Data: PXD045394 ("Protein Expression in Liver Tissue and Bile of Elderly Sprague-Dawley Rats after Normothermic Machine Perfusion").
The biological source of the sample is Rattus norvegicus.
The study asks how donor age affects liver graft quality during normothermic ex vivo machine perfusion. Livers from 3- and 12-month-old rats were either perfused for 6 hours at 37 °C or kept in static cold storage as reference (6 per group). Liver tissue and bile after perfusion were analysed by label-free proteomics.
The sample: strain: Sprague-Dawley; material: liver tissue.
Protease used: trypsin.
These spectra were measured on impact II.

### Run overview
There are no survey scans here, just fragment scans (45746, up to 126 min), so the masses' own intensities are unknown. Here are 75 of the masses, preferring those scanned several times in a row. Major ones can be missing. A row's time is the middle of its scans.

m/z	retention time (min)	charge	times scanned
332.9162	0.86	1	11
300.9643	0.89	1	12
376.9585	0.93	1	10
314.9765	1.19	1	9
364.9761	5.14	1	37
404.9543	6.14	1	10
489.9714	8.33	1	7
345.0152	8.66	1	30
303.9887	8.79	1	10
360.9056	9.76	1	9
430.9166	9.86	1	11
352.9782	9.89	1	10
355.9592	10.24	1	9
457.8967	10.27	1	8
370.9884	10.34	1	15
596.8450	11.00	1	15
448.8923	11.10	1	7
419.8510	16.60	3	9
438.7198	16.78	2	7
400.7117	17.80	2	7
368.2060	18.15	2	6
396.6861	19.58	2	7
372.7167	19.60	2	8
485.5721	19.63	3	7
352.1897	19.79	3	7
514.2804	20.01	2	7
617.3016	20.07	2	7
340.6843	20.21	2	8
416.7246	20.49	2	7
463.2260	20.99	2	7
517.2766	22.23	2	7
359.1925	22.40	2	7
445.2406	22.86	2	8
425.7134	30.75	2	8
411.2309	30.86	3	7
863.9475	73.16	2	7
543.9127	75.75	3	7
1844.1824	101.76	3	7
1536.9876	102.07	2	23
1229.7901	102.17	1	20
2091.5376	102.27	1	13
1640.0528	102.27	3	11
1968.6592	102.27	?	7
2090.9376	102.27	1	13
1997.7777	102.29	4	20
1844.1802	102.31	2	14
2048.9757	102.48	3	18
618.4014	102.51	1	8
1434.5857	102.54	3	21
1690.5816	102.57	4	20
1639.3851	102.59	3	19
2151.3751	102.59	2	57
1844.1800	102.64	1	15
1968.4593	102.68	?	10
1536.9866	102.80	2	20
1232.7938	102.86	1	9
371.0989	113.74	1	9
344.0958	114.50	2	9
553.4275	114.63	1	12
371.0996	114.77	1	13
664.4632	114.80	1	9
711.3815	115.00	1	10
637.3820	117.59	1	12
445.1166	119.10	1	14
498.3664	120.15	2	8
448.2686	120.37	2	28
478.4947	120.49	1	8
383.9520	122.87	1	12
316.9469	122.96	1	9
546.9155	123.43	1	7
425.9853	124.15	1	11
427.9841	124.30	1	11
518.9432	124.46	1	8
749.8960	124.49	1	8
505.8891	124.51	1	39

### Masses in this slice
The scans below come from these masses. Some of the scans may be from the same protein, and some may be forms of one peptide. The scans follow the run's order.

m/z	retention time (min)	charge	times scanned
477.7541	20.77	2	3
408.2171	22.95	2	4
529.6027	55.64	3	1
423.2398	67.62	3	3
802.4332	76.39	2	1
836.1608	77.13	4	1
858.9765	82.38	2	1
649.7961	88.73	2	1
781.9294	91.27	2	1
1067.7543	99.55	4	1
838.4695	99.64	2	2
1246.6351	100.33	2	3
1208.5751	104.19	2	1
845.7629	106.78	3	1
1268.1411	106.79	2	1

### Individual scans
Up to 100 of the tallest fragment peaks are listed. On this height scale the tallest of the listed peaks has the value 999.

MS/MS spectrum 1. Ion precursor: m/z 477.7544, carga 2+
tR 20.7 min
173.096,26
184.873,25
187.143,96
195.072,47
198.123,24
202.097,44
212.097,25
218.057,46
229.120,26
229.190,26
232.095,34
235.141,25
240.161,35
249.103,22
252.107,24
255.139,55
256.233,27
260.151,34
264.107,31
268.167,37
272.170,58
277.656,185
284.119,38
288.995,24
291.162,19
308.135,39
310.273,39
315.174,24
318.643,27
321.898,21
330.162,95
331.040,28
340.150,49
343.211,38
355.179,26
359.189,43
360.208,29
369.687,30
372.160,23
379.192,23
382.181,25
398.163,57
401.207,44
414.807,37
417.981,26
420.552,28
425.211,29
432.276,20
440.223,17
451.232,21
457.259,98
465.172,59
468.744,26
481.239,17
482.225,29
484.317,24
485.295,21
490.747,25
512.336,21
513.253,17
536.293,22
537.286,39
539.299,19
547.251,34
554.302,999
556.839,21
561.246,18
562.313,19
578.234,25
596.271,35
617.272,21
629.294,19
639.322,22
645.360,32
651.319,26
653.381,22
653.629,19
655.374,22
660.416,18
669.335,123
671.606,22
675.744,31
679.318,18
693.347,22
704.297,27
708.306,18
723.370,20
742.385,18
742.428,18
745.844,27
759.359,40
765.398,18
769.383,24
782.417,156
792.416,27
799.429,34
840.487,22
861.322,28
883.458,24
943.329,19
Fragment matches: 229.120 is internal LD | 268.167 is b3-18 | 272.170 is y2 | 277.656 is y5(2+) | 343.211 is y3 | 401.207 is b4 | 440.223 is y4-17 | 457.259 is y4 | 468.744 is precursor-18(2+) | 537.286 is y5-17 | 554.302 is y5 | 651.319 is y6-18 | 669.335 is y6 | 765.398 is y7-17 | 782.417 is y7 | 883.458 is y8
Likeliest peptide: ATLDPNAPR
Estimated confidence: secure, 99%

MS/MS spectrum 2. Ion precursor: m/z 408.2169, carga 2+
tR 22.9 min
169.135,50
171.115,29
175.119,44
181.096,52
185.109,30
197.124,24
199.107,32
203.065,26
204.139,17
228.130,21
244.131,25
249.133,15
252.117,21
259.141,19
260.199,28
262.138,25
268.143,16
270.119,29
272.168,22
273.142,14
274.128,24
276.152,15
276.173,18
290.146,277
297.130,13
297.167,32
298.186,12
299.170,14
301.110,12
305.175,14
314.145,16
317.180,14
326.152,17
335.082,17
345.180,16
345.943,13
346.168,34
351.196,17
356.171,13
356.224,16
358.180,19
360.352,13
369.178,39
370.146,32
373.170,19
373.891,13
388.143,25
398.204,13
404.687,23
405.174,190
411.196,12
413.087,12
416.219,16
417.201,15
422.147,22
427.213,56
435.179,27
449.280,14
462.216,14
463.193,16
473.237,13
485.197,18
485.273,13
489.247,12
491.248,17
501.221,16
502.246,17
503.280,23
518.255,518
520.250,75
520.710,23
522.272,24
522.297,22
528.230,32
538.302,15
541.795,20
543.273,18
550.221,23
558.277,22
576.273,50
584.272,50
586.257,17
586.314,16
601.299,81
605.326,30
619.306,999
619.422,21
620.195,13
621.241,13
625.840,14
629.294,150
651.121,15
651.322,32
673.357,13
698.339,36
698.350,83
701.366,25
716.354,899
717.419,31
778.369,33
Fragment matches: 169.135 is a2 | 175.119 is y1 | 181.096 is internal PT-18 | 199.107 is internal PT | 290.146 is y2 | 388.143 is y3-17 | 405.174 is y3 | 501.221 is y4-17 | 518.255 is y4 | 601.299 is y5-18 | 619.306 is y5 | 698.350 is y6-18 | 716.354 is y6
Likeliest peptide: VPTLDDR
Estimated confidence: secure, 99%

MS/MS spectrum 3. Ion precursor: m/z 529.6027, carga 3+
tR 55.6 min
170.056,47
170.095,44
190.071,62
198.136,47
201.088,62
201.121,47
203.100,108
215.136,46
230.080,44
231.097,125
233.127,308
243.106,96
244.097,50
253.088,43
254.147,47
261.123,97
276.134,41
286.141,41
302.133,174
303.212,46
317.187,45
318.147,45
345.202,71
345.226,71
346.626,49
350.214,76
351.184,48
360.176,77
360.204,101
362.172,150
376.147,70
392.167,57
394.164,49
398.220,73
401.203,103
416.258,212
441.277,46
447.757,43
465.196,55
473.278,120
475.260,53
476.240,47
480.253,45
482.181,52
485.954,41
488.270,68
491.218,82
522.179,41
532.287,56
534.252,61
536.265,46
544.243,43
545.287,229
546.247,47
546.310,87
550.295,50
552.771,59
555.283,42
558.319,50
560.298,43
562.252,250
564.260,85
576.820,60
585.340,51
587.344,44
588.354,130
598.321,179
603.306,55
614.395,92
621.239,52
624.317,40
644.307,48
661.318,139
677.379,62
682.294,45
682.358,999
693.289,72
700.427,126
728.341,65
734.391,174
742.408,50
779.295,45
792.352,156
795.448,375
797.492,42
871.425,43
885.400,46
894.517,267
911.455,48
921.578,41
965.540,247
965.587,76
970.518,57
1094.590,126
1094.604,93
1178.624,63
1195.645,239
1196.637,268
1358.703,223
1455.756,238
Fragment matches: 302.133 is internal TEA | 350.214 is internal VIH | 362.172 is internal PYT | 392.167 is b3 | 398.220 is y6(2+) | 401.203 is internal TEAV | 416.258 is y3 | 447.757 is y7(2+) | 465.196 is internal YTEA | 562.252 is internal PYTEA | 598.321 is y10(2+) | 661.318 is internal PYTEAV | 682.358 is y5 | 693.289 is b6 | 792.352 is b7 | 795.448 is y6 | 894.517 is y7 | 965.540 is y8 | 1094.590 is y9 | 1178.624 is y10-17 | 1195.645 is y10 | 1358.703 is y11 | 1455.756 is y12
Likeliest peptide: MPYTEAVIHEIQR
Estimated confidence: secure, 99%

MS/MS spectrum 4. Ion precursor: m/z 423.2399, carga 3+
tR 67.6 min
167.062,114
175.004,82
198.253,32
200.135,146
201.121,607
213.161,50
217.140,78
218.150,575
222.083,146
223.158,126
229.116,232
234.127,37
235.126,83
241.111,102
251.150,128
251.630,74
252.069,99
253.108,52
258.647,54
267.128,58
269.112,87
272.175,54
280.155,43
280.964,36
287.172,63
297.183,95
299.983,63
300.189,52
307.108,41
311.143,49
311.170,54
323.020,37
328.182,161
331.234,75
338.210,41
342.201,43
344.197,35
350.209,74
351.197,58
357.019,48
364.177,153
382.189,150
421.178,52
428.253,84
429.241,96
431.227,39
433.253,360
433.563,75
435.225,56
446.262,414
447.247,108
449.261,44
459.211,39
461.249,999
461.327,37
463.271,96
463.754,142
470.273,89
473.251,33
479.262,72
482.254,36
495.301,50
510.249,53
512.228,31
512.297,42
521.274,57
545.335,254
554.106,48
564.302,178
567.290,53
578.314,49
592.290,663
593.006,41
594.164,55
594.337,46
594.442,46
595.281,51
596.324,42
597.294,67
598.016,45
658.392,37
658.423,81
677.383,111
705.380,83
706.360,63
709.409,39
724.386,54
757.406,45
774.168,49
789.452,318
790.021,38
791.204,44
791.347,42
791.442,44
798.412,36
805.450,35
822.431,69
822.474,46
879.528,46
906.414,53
Fragment matches: 201.121 is a2 | 213.161 is internal VL | 218.150 is y2 | 229.116 is b2 | 251.150 is internal LH | 331.234 is y3 | 342.201 is b3 | 382.189 is internal LHM | 428.253 is y4-18 | 429.241 is y4-17 | 446.262 is y4 | 461.249 is b4-18 | 463.754 is y8(2+) | 479.262 is b4 | 545.335 is y5 | 592.290 is b5-18 | 658.423 is y6 | 705.380 is b6-18 | 789.452 is y7
Likeliest peptide: EVLHMLVDLAK
Estimated confidence: secure, 99%

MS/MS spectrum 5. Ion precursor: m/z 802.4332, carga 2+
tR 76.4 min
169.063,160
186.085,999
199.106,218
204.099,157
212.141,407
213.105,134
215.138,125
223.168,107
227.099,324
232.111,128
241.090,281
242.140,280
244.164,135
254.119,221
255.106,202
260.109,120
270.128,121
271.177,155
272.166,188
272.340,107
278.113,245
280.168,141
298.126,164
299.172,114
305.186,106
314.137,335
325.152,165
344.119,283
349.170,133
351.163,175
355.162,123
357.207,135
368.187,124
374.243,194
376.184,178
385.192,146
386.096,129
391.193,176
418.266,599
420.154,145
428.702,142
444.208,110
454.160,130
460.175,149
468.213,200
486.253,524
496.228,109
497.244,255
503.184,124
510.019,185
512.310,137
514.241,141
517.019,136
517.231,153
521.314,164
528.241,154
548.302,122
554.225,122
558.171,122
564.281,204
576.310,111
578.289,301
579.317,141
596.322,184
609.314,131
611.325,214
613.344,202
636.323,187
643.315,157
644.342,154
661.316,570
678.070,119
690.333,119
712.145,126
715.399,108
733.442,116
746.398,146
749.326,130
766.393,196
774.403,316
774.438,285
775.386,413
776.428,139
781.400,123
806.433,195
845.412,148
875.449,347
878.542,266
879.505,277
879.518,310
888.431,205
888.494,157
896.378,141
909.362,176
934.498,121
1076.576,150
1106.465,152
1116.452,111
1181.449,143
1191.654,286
Fragment matches: 169.063 is b2-17 | 186.085 is b2 | 271.177 is a3 | 299.172 is b3 | 305.186 is y3 | 418.266 is y4 | 644.342 is y12-18(2+) | 878.542 is y8 | 1191.654 is y11
Likeliest peptide: ANLNPESSLFIIASK
Estimated confidence: uncertain, 50%

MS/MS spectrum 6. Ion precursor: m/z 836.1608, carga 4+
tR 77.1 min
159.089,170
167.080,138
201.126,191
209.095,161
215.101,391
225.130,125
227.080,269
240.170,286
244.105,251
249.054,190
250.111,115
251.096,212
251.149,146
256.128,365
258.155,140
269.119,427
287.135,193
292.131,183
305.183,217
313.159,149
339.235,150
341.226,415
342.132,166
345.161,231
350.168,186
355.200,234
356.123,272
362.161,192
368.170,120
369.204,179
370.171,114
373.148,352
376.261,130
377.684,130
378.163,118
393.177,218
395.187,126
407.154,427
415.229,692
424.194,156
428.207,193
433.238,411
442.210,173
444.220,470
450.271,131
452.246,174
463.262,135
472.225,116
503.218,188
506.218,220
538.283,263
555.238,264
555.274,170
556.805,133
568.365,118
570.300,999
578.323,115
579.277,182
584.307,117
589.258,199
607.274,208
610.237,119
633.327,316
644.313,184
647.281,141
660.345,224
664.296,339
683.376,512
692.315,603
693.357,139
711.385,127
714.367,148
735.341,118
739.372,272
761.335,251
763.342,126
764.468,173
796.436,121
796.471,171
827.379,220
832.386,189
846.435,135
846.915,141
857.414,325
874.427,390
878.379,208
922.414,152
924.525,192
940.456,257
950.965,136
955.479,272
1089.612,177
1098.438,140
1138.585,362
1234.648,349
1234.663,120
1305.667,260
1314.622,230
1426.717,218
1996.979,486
Fragment matches: 159.089 is imm. W | 215.101 is b2 | 256.128 is internal TGP | 287.135 is internal QTG | 305.183 is y3 | 350.168 is a3 | 370.171 is internal PGTN | 373.148 is internal WGE | 378.163 is b3 | 393.177 is internal YQT | 407.154 is internal DYQ | 415.229 is y4-18 | 424.194 is internal HQGT | 433.238 is y4 | 506.218 is b4 | 570.300 is y5 | 579.277 is a5 | 589.258 is b5-18 | 607.274 is b5 | 664.296 is b6 | 683.376 is y6 | 761.335 is b7 | 796.471 is y7 | 846.435 is a8 | 857.414 is b8-17 | 874.427 is b8 | 924.525 is y8 | 955.479 is b9-18 | 1234.663 is y10 | 1996.979 is y18
Likeliest peptide: VDYQTGPIVWGEPGTNGQHAFYQLIHQGTK
Estimated confidence: secure, 99%

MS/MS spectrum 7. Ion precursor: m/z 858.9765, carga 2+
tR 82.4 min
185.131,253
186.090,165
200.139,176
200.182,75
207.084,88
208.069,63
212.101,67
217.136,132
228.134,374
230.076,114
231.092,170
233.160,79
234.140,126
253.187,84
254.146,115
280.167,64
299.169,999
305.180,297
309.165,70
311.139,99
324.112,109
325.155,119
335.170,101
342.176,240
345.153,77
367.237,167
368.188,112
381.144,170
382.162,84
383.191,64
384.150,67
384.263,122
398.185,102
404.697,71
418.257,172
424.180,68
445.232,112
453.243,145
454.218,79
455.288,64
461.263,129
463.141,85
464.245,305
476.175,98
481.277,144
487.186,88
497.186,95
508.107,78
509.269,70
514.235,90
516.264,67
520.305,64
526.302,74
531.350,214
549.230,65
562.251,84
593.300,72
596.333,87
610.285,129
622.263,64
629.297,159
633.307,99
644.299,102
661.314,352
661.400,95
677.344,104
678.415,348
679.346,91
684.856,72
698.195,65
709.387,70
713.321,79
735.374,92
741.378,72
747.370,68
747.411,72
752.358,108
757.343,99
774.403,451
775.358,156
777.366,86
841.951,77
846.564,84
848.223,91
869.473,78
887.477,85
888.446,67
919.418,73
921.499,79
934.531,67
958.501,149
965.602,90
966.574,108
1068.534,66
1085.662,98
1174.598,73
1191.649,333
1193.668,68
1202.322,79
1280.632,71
Fragment matches: 185.131 is b2 | 299.169 is b3 | 305.180 is y3 | 342.176 is internal NLN | 509.269 is b5-17 | 526.302 is b5 | 531.350 is y5 | 596.333 is y11(2+) | 661.314 is internal PESSLF | 661.400 is y6-17 | 678.415 is y6 | 735.374 is b7-17 | 1191.649 is y11
Likeliest peptide: LANLNPESSLFIIASK
Estimated confidence: probable, 85%

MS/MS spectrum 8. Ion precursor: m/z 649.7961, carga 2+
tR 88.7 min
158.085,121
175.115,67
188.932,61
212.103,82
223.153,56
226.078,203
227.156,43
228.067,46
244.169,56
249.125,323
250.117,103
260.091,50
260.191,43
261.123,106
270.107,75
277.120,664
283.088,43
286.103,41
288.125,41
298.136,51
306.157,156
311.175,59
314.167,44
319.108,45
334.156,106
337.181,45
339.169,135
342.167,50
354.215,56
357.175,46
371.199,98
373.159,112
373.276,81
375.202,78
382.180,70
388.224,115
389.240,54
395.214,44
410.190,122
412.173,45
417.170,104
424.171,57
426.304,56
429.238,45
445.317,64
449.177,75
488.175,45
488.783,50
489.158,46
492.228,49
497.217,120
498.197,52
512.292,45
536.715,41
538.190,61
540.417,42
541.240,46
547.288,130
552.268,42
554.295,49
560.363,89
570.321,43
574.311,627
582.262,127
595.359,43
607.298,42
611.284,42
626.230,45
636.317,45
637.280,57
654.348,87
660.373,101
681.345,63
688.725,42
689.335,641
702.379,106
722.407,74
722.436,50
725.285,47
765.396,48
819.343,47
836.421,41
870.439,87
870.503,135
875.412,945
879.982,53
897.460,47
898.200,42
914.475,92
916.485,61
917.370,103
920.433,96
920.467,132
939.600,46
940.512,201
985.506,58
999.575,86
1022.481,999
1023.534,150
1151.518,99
Fragment matches: 249.125 is a2 | 277.120 is b2 | 306.157 is internal FW-28 | 334.156 is internal FW | 371.199 is y4-17 | 388.224 is y4 | 449.177 is internal FWD | 574.311 is y5 | 689.335 is y6 | 725.285 is b5 | 875.412 is y7 | 1022.481 is y8 | 1151.518 is y9
Likeliest peptide: FEFWDWVGGR
Estimated confidence: secure, 99%

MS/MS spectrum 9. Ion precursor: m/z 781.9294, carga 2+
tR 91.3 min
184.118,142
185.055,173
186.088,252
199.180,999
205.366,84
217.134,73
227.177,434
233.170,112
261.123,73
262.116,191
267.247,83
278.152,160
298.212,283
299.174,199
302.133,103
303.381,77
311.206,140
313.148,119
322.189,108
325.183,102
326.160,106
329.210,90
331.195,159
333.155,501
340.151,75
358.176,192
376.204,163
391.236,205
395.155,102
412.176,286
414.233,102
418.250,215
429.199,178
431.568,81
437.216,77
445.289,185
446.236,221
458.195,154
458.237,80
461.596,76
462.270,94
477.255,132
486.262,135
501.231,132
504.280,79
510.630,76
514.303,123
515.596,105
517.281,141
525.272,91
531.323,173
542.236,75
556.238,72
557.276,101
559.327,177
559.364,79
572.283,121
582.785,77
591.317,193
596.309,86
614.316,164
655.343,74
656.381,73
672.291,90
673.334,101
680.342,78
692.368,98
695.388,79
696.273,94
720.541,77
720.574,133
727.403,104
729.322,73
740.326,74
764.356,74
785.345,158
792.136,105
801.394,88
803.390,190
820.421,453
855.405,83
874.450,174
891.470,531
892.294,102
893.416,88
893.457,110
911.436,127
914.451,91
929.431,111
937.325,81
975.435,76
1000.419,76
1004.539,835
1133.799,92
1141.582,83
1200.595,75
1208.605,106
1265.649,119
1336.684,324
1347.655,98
Fragment matches: 199.180 is a2 | 227.177 is b2 | 261.123 is y2-17 | 278.152 is y2 | 298.212 is b3 | 302.133 is internal TEA | 333.155 is internal ANF | 391.236 is y3 | 414.233 is internal LAQT | 446.236 is y8(2+) | 462.270 is y4 | 559.327 is b5 | 591.317 is y5 | 692.368 is y6 | 803.390 is y7-17 | 820.421 is y7 | 874.450 is y8-17 | 891.470 is y8 | 1004.539 is y9 | 1265.649 is y11 | 1336.684 is y12
Likeliest peptide: LLANFLAQTEALMK
Estimated confidence: secure, 99%

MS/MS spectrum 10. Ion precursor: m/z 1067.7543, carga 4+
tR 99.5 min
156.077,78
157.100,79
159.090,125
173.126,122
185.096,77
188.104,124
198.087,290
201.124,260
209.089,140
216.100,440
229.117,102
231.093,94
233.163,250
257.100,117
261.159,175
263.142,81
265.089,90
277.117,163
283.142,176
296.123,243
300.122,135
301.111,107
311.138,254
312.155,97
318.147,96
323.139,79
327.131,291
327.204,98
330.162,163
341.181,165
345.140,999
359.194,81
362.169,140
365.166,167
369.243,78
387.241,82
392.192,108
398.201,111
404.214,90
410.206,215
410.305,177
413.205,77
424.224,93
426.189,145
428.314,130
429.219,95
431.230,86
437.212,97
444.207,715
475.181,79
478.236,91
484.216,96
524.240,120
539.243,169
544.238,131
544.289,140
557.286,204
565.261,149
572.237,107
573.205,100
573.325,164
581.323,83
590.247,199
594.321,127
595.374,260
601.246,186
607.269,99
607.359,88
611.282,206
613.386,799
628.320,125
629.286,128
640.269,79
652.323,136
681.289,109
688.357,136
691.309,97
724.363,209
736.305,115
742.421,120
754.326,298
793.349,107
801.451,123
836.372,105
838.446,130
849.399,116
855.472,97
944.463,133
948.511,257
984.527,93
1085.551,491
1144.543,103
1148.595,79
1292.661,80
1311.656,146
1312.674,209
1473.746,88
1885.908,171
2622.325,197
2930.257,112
Fragment matches: 188.104 is a2 | 198.087 is b2-18 | 216.100 is b2 | 301.111 is internal DAN | 312.155 is internal TEV-18 | 327.131 is b3-18 | 330.162 is internal TEV | 345.140 is b3 | 359.194 is internal LSSA | 410.206 is internal VYF | 424.224 is internal YFI | 437.212 is internal ALHD | 444.207 is b4 | 573.325 is y6 | 590.247 is b5-17 | 607.269 is b5 | 688.357 is y7 | 754.326 is b6 | 793.349 is internal PQYFEQ | 801.451 is y8 | 849.399 is b7-18 | 948.511 is y9 | 1311.656 is y12 | 1885.908 is y17
Likeliest peptide: NTEVYFILSSALHDPQYFEQPDTFNPEHFLDANGALK
Estimated confidence: probable, 90%

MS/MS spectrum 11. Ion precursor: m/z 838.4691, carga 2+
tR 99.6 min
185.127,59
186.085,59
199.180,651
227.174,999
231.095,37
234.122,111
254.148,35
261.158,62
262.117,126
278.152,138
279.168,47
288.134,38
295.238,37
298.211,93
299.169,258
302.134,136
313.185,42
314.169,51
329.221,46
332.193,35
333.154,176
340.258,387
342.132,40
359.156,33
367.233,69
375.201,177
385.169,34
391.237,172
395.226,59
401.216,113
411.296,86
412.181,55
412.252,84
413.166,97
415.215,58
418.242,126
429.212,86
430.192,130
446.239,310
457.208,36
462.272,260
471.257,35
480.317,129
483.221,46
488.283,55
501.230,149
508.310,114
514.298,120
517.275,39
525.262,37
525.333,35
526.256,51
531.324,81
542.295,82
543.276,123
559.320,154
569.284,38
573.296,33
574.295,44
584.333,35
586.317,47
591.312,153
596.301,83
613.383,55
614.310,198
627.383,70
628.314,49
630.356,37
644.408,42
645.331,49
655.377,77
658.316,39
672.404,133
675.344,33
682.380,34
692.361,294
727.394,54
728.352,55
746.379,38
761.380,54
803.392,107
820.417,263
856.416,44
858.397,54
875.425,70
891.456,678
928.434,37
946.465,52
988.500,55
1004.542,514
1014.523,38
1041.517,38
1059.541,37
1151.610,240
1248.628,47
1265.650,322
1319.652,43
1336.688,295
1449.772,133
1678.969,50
Compared with scan 9, this peptide measures about 113.08 Da heavier. Recurring here: scan 9's y4, y5, y6, y7, y8, y9, y11 and y12. Moved by the same mass: scan 9's b3 to 411.296 (b4 here), b5 to 672.404 (b6 here).
Fragment matches: 185.127 is internal LA | 186.085 is internal AN | 199.180 is a2 | 227.174 is b2 | 231.095 is internal TE | 234.122 is internal NF-28 | 261.158 is internal FL | 262.117 is internal NF | 278.152 is y2 | 298.211 is internal LLA | 299.169 is internal LAN | 302.134 is internal TEA | 313.185 is internal LAQ | 314.169 is internal EAL | 332.193 is internal FLA | 333.154 is internal ANF | 340.258 is b3 | 359.156 is internal QTE | 375.201 is internal NFL | 391.237 is y3 | 411.296 is b4 | 412.252 is internal LLAN | 415.215 is internal TEAL | 430.192 is internal AQTE | 446.239 is internal LANF | 462.272 is y4 | 508.310 is b5-17 | 525.333 is b5 | 591.312 is y5 | 644.408 is a6 | 655.377 is b6-17 | 672.404 is b6 | 692.361 is y6 | 803.392 is y7-17 | 820.417 is y7 | 891.456 is y8 | 1004.542 is y9 | 1151.610 is y10 | 1248.628 is y11-17 | 1265.650 is y11 | 1319.652 is y12-17 | 1336.688 is y12 | 1449.772 is y13
Likeliest peptide: ILLANFLAQTEALMK
Estimated confidence: secure, 99%

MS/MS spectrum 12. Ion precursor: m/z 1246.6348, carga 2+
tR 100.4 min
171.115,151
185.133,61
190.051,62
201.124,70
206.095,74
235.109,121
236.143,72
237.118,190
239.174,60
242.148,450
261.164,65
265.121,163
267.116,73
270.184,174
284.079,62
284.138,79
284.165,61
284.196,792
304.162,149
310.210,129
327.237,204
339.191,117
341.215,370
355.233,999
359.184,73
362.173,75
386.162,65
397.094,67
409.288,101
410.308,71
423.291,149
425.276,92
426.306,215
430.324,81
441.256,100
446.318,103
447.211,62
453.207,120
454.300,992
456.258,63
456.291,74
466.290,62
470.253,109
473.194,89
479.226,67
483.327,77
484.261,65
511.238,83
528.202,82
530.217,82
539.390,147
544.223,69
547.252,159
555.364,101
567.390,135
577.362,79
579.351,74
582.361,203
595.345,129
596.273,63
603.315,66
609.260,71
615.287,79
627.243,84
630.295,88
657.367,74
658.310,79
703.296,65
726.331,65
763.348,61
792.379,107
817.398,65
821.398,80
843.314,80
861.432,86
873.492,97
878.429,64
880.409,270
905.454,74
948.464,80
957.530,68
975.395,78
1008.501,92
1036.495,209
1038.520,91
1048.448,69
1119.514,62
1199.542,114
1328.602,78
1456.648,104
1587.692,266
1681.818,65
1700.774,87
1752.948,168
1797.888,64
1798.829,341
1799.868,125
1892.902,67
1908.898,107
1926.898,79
Fragment matches: 171.115 is b2 | 284.196 is b3 | 304.162 is y2 | 327.237 is a4 | 341.215 is internal VLQ | 355.233 is b4 | 426.306 is a5 | 454.300 is b5 | 530.217 is y4-17 | 539.390 is a6 | 547.252 is y4 | 567.390 is b6 | 880.409 is y7 | 1036.495 is y9 | 1199.542 is y10 | 1328.602 is y11 | 1456.648 is y12 | 1587.692 is y13 | 1700.774 is y14 | 1908.898 is y16-17
Likeliest peptide: GIIAVLQPIMQEYGVSFVNEER
Estimated confidence: secure, 99%

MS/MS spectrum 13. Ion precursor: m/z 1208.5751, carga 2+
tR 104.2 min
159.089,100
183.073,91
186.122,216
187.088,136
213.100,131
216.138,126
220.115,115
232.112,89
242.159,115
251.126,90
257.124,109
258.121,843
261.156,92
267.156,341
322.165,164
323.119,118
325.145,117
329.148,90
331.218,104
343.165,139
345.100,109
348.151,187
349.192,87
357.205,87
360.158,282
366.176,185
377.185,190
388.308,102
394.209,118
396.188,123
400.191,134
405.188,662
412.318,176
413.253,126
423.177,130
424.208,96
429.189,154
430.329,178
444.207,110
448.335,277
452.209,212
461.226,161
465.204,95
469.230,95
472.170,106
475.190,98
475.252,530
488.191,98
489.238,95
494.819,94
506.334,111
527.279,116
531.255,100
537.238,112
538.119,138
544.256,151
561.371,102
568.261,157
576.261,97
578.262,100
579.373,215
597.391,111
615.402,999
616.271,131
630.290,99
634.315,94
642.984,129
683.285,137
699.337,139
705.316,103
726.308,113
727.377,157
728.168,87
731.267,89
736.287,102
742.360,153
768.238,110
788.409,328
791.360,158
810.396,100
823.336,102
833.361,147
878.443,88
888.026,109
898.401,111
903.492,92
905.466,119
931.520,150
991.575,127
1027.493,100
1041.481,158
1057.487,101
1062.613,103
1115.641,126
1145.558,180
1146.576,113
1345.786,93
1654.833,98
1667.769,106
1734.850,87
Fragment matches: 159.089 is imm. W | 186.122 is y2-18 | 258.121 is b2 | 261.156 is y3 | 405.188 is b3 | 475.252 is y5 | 683.285 is b5 | 788.409 is y8 | 898.401 is b8 | 1145.558 is y11
Likeliest peptide: WAFFMASGPYLDEIAELVDGGK
Estimated confidence: probable, 90%

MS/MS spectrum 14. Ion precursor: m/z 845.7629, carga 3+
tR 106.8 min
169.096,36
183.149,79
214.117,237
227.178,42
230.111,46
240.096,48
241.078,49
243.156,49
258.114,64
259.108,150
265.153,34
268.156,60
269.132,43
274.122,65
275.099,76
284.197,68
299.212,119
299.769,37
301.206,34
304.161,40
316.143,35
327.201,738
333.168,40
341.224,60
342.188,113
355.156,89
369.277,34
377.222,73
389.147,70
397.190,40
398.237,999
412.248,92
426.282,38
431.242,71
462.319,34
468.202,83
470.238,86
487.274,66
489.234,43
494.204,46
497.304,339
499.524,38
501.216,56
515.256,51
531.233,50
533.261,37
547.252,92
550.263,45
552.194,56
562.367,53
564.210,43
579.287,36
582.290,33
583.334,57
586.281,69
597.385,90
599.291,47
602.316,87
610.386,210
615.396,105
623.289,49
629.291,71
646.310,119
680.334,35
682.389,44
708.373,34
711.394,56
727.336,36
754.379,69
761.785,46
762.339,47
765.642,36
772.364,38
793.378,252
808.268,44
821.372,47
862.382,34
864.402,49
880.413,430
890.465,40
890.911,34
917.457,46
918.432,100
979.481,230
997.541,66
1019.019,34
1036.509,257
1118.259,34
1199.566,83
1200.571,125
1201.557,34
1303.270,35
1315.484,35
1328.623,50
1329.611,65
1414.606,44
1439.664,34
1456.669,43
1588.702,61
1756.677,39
Relative to scan 12, the neutral mass is about 43.01 Da heavier. The peaks in common include that scan's y2, y4, y7, y9, y10, y11 and y12. Moved by the same mass: scan 12's b3 to 327.201, b4 to 398.237, b5 to 497.304.
Fragment matches: 214.117 is b2 | 274.122 is y4(2+) | 284.197 is internal IAV | 299.212 is a3 | 304.161 is y2 | 327.201 is b3 | 389.147 is internal MQE | 397.190 is y6(2+) | 398.237 is b4 | 470.238 is internal QPIM | 497.304 is b5 | 547.252 is y4 | 610.386 is b6 | 629.291 is y5-17 | 646.310 is y5 | 793.378 is y6 | 880.413 is y7 | 890.911 is y15-17(2+) | 979.481 is y8 | 1036.509 is y9 | 1199.566 is y10 | 1328.623 is y11 | 1439.664 is y12-17 | 1456.669 is y12
Likeliest peptide: [Carbamyl]-GIIAVLQPIMQEYGVSFVNEER
Estimated confidence: probable, 90%

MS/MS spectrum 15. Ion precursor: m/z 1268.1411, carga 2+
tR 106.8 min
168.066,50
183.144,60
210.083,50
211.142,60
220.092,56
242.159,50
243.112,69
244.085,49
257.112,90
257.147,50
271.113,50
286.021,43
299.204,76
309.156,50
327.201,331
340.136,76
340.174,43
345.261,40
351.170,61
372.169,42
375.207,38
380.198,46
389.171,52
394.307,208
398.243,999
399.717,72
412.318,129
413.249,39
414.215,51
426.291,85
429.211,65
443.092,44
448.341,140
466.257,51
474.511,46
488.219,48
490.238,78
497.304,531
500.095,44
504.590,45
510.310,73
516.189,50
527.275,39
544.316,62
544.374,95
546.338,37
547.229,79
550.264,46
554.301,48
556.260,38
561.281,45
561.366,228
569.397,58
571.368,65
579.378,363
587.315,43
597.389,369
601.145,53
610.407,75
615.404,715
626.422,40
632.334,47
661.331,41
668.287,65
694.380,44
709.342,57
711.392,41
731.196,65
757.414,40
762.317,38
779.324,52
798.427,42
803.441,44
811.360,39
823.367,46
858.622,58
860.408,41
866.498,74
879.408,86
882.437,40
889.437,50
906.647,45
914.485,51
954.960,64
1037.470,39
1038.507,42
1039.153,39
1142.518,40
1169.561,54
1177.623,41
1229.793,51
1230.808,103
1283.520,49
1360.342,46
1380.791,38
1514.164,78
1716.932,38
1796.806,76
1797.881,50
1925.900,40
Fragment matches: no ion series assigned
Likeliest peptide: no confident match

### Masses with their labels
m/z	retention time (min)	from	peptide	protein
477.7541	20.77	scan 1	ATLDPNAPR	Cyp2b3
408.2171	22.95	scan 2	VPTLDDR	Cyp2b3
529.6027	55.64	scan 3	MPYTEAVIHEIQR	Cyp2b3 (or a close relative)
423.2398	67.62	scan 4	EVLHMLVDLAK	Gpi
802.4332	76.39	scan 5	ANLNPESSLFIIASK (uncertain)	Gpi, if the peptide is right
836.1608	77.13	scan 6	VDYQTGPIVWGEPGTNGQHAFYQLIHQGTK	Gpi
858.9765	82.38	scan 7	LANLNPESSLFIIASK	Gpi
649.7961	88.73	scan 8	FEFWDWVGGR	Gpi
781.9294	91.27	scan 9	LLANFLAQTEALMK	Gpi
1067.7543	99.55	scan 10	NTEVYFILSSALHDPQYFEQPDTFNPEHFLDANGALK	Cyp2b3
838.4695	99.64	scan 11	ILLANFLAQTEALMK	Gpi
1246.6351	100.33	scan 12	GIIAVLQPIMQEYGVSFVNEER	Cyp2b3
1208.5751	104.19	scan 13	WAFFMASGPYLDEIAELVDGGK	Rtn4ip1
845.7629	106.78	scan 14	[Carbamyl]-GIIAVLQPIMQEYGVSFVNEER	Cyp2b3
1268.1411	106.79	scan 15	not assigned	-

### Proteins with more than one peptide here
- Scans 1, 2, 3, 10, 12 and 14: 5 peptides of Cytochrome P450 2B3 (Cyp2b3, P13107). These scans cover residues 99-120, 254-262, 337-343, 346-358 and 385-421 of its 491 residues. 1 of the peptides could also come from a close relative.
- Scans 4, 6, 7, 8, 9 and 11: 6 peptides of Glucose-6-phosphate isomerase (Gpi, Q6P6V0). These scans cover residues 63-73, 196-211, 264-273, 371-400 and 424-438 of its 558 residues. Scan 5 may belong here too.